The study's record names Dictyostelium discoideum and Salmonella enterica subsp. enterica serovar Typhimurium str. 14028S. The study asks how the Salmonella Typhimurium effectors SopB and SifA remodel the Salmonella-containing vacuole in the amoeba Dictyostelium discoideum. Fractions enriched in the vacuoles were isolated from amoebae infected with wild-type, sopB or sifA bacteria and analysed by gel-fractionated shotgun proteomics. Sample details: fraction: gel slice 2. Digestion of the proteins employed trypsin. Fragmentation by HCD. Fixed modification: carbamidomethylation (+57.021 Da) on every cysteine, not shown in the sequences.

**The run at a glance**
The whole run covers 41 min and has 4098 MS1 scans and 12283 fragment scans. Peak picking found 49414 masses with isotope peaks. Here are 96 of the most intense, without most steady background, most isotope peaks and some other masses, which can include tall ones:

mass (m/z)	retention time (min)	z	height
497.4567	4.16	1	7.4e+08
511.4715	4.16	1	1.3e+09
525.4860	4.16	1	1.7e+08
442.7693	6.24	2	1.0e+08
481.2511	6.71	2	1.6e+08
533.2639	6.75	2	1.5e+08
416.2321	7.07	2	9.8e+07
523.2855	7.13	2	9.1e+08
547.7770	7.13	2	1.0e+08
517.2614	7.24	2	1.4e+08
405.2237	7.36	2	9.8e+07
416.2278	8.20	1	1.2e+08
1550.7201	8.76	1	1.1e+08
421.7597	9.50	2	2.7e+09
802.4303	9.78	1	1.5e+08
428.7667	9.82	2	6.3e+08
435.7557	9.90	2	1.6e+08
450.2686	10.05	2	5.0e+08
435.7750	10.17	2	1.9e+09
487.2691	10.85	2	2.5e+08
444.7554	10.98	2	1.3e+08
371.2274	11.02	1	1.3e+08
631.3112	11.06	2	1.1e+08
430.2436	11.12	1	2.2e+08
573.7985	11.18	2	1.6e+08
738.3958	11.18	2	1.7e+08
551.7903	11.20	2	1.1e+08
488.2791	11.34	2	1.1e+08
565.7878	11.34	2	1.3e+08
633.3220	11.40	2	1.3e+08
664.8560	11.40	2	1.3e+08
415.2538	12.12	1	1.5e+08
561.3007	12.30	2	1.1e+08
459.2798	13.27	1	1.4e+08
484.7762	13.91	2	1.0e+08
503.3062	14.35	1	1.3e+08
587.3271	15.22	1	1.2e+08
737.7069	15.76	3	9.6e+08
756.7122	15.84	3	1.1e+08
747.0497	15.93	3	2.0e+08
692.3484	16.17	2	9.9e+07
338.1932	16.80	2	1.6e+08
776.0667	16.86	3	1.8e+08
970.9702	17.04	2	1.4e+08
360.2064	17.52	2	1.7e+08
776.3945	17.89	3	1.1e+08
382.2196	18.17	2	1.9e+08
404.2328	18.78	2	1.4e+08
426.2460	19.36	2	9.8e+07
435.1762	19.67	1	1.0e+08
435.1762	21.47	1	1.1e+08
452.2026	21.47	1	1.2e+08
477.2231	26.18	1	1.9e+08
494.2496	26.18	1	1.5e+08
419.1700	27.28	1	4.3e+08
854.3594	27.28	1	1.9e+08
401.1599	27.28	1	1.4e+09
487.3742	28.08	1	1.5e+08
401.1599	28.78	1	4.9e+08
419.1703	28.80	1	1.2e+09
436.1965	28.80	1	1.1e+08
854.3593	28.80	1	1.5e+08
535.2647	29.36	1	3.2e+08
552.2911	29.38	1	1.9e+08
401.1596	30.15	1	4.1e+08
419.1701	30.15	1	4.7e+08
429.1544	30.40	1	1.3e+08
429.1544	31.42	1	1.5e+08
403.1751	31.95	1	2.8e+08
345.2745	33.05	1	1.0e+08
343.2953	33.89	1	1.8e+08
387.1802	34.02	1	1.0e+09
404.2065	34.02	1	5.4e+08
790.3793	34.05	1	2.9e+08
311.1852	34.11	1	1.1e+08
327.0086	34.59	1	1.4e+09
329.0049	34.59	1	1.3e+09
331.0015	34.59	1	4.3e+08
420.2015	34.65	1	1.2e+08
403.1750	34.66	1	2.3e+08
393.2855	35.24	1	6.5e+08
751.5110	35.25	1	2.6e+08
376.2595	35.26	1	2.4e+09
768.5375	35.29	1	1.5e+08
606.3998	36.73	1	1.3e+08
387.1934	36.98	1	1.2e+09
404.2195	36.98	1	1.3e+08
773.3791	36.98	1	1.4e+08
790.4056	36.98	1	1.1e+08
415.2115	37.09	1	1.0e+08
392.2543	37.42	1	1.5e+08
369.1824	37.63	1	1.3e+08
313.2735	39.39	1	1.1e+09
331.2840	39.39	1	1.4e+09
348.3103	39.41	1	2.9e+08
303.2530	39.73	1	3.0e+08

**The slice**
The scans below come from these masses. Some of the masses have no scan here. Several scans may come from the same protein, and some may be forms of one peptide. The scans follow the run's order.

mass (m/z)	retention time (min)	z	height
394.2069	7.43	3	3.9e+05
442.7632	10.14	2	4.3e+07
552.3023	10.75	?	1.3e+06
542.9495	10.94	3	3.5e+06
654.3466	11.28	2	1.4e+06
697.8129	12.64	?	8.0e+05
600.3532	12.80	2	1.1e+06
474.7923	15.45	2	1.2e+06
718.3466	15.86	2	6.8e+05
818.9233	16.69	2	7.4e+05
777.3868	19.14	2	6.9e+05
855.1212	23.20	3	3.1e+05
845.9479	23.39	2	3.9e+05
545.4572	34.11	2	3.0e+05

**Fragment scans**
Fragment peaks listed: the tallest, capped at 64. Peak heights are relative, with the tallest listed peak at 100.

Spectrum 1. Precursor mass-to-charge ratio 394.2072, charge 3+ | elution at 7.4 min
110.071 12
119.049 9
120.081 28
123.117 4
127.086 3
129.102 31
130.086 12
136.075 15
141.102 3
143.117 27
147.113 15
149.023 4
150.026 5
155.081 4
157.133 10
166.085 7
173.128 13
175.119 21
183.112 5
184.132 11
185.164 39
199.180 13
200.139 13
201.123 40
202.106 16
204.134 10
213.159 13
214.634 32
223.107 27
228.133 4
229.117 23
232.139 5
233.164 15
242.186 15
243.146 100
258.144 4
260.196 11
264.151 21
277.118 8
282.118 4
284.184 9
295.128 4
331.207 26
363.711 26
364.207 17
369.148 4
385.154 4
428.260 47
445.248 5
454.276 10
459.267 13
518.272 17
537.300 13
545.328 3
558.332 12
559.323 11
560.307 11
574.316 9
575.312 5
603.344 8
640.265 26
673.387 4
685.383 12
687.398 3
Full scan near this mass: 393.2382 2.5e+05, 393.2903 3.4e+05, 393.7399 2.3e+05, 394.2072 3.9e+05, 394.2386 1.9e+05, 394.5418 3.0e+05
Assignments: 175.119 [y1 +R] | 331.207 [y3 +GV] | 428.260 [y4 +P] | 214.634 [y4 2+] | 282.118 [b3 +SGH] | 369.148 [b4 +S] | 640.265 [b7 +VGD] | 110.071 [imm. H]
ID: SGHSVGDIPGVR
Posterior probability: 0.98

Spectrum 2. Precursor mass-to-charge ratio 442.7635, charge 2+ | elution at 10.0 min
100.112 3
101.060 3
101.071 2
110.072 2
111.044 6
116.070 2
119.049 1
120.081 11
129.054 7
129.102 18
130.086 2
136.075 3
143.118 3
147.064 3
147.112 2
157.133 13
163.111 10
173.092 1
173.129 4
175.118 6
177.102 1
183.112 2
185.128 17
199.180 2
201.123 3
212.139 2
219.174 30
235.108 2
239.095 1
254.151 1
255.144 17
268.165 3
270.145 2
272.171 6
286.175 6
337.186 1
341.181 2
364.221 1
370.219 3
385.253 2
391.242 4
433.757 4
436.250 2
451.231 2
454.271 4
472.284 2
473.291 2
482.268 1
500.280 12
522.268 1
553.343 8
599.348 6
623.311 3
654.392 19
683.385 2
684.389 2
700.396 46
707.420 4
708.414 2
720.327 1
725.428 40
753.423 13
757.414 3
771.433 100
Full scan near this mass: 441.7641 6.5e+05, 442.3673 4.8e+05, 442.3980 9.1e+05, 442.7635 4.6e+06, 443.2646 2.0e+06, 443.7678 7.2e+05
Assignments: 175.118 [y1 +R] | 272.171 [y2 +P] | 385.253 [y3 +I] | 700.396 [y6 +SLD] | 771.433 [y7 +A] | 185.128 [b2 +LA] | 255.144 [y2-NH3] | 482.268 [y4-H2O] | 753.423 [y7-H2O] | 254.151 [b3-H2O] | 157.133 [a2] | 433.757 [prec-H2O 2+] | 173.129 [internal-SL-CO] | 183.112 [internal-SL-H2O] | 201.123 [internal-SL]
ID: LASLDIPR
Posterior probability: 0.98

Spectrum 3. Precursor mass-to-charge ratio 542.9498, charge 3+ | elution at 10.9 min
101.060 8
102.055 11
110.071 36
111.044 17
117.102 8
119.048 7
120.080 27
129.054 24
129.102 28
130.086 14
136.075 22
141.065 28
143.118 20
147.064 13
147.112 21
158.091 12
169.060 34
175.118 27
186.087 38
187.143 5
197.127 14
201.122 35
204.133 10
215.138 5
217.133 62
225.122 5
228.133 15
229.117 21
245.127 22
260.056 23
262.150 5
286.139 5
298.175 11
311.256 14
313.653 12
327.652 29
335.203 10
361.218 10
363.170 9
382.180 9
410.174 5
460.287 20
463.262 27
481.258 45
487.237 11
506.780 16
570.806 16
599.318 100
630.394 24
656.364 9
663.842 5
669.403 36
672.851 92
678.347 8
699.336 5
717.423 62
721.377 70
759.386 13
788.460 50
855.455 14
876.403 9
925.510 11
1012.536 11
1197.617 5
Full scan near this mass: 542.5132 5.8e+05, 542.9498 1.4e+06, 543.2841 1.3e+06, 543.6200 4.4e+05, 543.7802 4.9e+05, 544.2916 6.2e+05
Assignments: 175.118 [y1 +R] | 262.150 [y2 +S] | 361.218 [y3 +V] | 460.287 [y4 +V] | 630.394 [y6 +GI] | 717.423 [y7 +S] | 788.460 [y8 +A] | 925.510 [y9 +H] | 463.262 [y9 2+] | 506.780 [y10 2+ +S] | 570.806 [y12 2+ +GA] | 599.318 [y13 2+ +G] | 672.851 [y14 2+ +F] | 721.377 [y15 2+ +P] | 481.258 [y15 3+] | 186.087 [b2 +AN] | 245.127 [y2-NH3] | 663.842 [y14-H2O 2+] | 169.060 [b2-NH3] | 158.091 [a2] | 110.071 [imm. H] | 120.080 [imm. F]
ID: ANPFGGASHASGIVVSR
Posterior probability: 0.99

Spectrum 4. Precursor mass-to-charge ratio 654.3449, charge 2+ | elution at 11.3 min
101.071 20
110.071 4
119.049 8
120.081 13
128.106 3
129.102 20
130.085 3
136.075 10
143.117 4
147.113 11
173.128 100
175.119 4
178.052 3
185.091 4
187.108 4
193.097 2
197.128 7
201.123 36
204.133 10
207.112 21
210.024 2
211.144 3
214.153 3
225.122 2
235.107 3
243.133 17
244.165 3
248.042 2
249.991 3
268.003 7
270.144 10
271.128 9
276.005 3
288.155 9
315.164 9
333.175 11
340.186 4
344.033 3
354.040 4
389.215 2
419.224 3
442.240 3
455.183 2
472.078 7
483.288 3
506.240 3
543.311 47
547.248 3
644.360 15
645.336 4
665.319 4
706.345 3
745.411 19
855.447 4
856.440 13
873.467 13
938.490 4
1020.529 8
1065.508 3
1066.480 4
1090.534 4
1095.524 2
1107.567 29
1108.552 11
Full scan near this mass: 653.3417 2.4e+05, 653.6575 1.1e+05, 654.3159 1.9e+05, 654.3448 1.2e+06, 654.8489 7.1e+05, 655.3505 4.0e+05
Assignments: 147.113 [y1 +K] | 204.133 [y2 +G] | 333.175 [y3 +E] | 543.311 [y5 +PI] | 644.360 [y6 +T] | 745.411 [y7 +T] | 873.467 [y8 +Q] | 1020.529 [y9 +F] | 1107.567 [y10 +S] | 201.123 [b2 +TV] | 288.155 [b3 +S] | 129.102 [y1-H2O] | 130.085 [y1-NH3] | 187.108 [y2-NH3] | 315.164 [y3-H2O] | 855.447 [y8-H2O] | 856.440 [y8-NH3] | 1090.534 [y10-NH3] | 270.144 [b3-H2O] | 173.128 [a2] | 645.336 [prec-H2O 2+] | 207.112 [internal-SF-CO] | 211.144 [internal-PI] | 225.122 [internal-IE-H2O] | 235.107 [internal-SF] | 243.133 [internal-IE] | 340.186 [internal-PIE] | 101.071 [imm. Q] | 120.081 [imm. F]
ID: TVSFQTTPIEGK
Posterior probability: 0.99

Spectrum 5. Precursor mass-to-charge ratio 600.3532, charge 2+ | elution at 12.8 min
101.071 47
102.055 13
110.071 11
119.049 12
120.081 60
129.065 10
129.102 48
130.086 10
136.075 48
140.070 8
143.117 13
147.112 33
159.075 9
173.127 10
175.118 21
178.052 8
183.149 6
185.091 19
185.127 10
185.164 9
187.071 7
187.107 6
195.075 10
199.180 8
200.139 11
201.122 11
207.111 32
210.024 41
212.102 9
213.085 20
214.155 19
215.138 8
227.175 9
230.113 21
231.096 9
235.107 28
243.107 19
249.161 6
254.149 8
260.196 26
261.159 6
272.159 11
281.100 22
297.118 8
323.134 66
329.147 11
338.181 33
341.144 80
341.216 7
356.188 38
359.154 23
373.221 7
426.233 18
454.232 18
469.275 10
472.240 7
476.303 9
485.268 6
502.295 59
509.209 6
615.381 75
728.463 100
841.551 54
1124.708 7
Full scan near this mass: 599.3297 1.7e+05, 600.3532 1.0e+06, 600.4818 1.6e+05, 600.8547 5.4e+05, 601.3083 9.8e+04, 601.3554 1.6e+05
Assignments: 147.112 [y1 +K] | 260.196 [y2 +L] | 502.295 [y4 +NQ] | 615.381 [y5 +I] | 728.463 [y6 +L] | 841.551 [y7 +I] | 231.096 [b2 +ET] | 359.154 [b3 +Q] | 472.240 [b4 +I] | 129.102 [y1-H2O] | 130.086 [y1-NH3] | 485.268 [y4-NH3] | 213.085 [b2-H2O] | 341.144 [b3-H2O] | 454.232 [b4-H2O] | 102.055 [a1] | 341.216 [internal-LIN] | 356.188 [internal-INQ] | 469.275 [internal-LINQ] | 101.071 [imm. Q]
ID: ETQILINQLK
Posterior probability: 0.99

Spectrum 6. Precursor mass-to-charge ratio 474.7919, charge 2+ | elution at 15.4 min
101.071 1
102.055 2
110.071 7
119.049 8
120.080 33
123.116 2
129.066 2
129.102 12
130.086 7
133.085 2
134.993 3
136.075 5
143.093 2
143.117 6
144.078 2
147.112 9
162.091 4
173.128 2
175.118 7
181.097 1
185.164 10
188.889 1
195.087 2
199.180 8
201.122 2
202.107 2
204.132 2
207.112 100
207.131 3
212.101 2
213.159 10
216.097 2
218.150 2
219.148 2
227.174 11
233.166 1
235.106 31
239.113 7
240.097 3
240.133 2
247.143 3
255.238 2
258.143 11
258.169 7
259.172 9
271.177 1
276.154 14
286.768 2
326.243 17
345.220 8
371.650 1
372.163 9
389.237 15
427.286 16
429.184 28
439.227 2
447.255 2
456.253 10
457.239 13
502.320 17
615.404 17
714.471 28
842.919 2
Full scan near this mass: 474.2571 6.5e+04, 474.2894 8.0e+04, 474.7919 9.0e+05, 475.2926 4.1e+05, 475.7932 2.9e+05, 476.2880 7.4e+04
Assignments: 147.112 [y1 +K] | 276.154 [y2 +E] | 389.237 [y3 +I] | 502.320 [y4 +L] | 615.404 [y5 +I] | 714.471 [y6 +V] | 235.106 [b2 +SF] | 447.255 [b4 +VI] | 129.102 [y1-H2O] | 130.086 [y1-NH3] | 258.143 [y2-H2O] | 207.112 [a2] | 185.164 [internal-VI-CO] | 199.180 [internal-IL-CO] | 213.159 [internal-VI] | 219.148 [internal-FV-CO] | 227.174 [internal-IL] | 247.143 [internal-FV] | 326.243 [internal-VIL] | 102.055 [imm. E] | 120.080 [imm. F]
ID: SFVILIEK
Posterior probability: 0.99

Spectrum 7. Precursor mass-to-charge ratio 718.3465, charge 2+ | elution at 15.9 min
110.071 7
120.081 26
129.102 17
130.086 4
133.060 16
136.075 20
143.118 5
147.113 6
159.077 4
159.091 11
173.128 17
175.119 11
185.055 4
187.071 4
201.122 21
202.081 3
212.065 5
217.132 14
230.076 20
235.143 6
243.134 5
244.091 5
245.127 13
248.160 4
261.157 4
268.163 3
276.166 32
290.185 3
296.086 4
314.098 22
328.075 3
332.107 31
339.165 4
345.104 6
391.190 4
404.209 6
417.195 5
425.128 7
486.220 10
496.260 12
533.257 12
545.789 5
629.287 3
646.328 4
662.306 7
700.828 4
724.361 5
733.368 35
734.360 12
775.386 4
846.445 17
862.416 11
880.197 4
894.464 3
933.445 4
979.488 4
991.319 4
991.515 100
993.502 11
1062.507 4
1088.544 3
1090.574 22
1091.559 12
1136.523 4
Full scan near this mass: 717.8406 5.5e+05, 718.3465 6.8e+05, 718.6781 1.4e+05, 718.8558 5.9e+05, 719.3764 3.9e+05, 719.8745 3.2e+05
Assignments: 147.113 [y1 +K] | 404.209 [y3 +QE] | 533.257 [y4 +E] | 646.328 [y5 +I] | 733.368 [y6 +S] | 846.445 [y7 +L] | 1090.574 [y9 +PF] | 545.789 [y9 2+] | 230.076 [b2 +DN] | 345.104 [b3 +D] | 129.102 [y1-H2O] | 130.086 [y1-NH3] | 212.065 [b2-H2O] | 328.075 [b3-NH3] | 425.128 [b4-NH3] | 202.081 [a2] | 120.081 [imm. F]
ID: DNDPFLSIEQEK selected as M+1
Posterior probability: 0.90

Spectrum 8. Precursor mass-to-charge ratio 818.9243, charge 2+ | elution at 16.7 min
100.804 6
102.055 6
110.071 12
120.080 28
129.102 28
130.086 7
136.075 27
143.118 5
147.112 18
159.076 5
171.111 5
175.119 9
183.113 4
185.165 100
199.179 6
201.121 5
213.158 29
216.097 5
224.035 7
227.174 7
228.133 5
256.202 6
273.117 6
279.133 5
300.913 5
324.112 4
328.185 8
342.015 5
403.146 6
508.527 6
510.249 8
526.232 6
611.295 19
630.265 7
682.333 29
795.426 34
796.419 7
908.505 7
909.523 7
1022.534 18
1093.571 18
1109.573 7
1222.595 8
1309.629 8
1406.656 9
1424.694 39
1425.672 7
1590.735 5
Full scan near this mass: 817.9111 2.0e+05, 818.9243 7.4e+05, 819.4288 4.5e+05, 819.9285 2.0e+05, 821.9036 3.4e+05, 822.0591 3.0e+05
Assignments: 147.112 [y1 +K] | 510.249 [y4 +SFE] | 611.295 [y5 +T] | 682.333 [y6 +A] | 795.426 [y7 +L] | 908.505 [y8 +I] | 1022.534 [y9 +N] | 1093.571 [y10 +A] | 1309.629 [y12 +SE] | 1424.694 [y13 +D] | 213.158 [b2 +VI] | 328.185 [b3 +D] | 129.102 [y1-H2O] | 130.086 [y1-NH3] | 1406.656 [y13-H2O] | 1109.573 [b11-H2O] | 185.165 [a2] | 199.179 [internal-IL-CO] | 227.174 [internal-IL] | 228.133 [internal-NI] | 403.146 [internal-DSEA] | 102.055 [imm. E] | 120.080 [imm. F]
ID: VIDSEANILATSFEK
Posterior probability: 0.99

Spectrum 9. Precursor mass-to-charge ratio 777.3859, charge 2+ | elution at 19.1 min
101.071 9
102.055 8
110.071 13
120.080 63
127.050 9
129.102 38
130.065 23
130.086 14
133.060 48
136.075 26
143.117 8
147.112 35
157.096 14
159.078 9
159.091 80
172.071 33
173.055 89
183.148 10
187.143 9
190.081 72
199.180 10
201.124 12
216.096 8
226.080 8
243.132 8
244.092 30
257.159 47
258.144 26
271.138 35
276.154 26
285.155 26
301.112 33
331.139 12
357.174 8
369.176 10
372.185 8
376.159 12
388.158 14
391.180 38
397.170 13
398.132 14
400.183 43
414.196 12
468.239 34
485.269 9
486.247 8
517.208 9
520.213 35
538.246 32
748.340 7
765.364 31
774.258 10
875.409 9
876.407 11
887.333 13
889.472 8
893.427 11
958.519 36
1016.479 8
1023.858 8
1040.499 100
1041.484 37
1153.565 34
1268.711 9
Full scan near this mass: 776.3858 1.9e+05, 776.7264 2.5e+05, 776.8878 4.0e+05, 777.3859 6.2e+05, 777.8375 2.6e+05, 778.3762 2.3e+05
Assignments: 147.112 [y1 +K] | 276.154 [y2 +E] | 391.180 [y3 +D] | 538.246 [y4 +F] | 893.427 [y7 +QNL] | 1040.499 [y8 +F] | 157.096 [b2 +VG] | 271.138 [b3 +N] | 400.183 [b4 +E] | 130.086 [y1-NH3] | 258.144 [y2-H2O] | 748.340 [y6-NH3] | 876.407 [y7-NH3] | 129.102 [a2] | 372.185 [a4] | 301.112 [internal-GNE] | 357.174 [internal-NEI] | 414.196 [internal-GNEI] | 101.071 [imm. Q] | 102.055 [imm. E] | 120.080 [imm. F]
ID: VGNEIFQNLFDEK selected as M+1
Posterior probability: 0.99

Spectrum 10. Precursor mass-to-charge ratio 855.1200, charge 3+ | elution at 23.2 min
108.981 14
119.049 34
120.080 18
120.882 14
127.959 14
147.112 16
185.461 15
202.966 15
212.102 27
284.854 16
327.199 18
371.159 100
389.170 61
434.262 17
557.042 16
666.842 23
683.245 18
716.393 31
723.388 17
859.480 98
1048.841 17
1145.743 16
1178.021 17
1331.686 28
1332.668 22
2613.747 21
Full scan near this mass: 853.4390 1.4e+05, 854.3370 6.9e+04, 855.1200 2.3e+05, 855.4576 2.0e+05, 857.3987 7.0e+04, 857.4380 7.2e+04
Assignments: 147.112 [y1 +K] | 434.262 [y4 +SSI] | 859.480 [y8] | 1331.686 [y12] | 327.199 [b3 +VVQ] | 716.393 [b6 +FEI] | 120.080 [imm. F]
ID: VVQFEILSSDLPNFNPNTLSSIK selected as M+1
Posterior probability: 0.70
Other possibilities: VVQFEILSSDLPN[Deamidated]FNPNTLSSIK (confidence 0.10); VVQFEILSSDLPNFN[Deamidated]PNTLSSIK (confidence 0.10)
The 1 Da shift has two readings: isotope or deamidation.

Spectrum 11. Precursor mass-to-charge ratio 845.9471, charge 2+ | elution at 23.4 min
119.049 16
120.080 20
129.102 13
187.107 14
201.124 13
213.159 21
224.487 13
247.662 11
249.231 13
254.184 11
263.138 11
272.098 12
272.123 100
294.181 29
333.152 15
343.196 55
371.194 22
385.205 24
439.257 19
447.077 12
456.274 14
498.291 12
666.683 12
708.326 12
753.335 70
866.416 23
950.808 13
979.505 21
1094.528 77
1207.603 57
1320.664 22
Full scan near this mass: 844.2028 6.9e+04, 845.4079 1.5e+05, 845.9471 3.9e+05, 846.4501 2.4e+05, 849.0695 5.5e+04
Assignments: 294.181 [y2 +FK] | 753.335 [y6] | 866.416 [y7 +I] | 979.505 [y8 +I] | 1094.528 [y9 +D] | 1207.603 [y10 +L] | 272.123 [b3 +VGD] | 371.194 [b4 +V] | 129.102 [a2] | 343.196 [a4] | 213.159 [internal-VL] | 385.205 [internal-GDVL] | 120.080 [imm. F]
ID: VGDVLLDIITQDDFK
Posterior probability: 0.99

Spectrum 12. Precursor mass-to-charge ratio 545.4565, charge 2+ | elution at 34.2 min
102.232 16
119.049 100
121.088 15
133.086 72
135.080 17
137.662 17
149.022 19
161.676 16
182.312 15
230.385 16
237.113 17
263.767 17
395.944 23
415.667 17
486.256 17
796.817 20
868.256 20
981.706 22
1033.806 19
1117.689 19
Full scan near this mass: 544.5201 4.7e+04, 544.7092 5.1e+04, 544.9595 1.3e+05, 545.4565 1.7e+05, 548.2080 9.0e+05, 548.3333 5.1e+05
Assignments: -
ID: no reliable match

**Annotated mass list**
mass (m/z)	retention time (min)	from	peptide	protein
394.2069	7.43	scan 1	SGHSVGDIPGVR	rps23
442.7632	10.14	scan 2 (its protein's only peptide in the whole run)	LASLDIPR	modC (rests on one peptide)
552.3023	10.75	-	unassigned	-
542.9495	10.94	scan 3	ANPFGGASHASGIVVSR	rps23
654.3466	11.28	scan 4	TVSFQTTPIEGK	gxcT
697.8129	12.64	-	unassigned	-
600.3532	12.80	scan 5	ETQILINQLK	WD40 repeat-containing protein (Q54VP0)
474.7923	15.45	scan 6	SFVILIEK	WD40 repeat-containing protein (Q54VP0)
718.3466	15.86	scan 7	DNDPFLSIEQEK selected as M+1	gxcT
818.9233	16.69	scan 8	VIDSEANILATSFEK	gxcT
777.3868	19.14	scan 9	VGNEIFQNLFDEK selected as M+1	WD40 repeat-containing protein (Q54VP0)
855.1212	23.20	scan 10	VVQFEILSSDLPNFNPNTLSSIK selected as M+1 (uncertain)	WD40 repeat-containing protein (Q54VP0)
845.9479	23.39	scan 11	VGDVLLDIITQDDFK	gxcT
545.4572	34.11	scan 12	unassigned	-

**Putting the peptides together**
- Scans 1 and 3: 2 peptides of Small ribosomal subunit protein uS12 (rps23, Q55A19). These scans cover residues 38-54 and 108-119 of its 143 residues.
- Scans 4, 7, 8 and 11: 4 peptides of C2H2-type zinc finger-containing protein (gxcT, Q55DL8). These scans cover residues 251-262, 1122-1133, 1190-1204 and 1322-1336 of its 1574 residues.
- Scans 5, 6, 9 and 10: 4 peptides of WD40 repeat-containing protein (DDB_G0280221, Q54VP0). These scans cover residues 1114-1123, 1125-1147, 1460-1467 and 1777-1789 of its 2176 residues.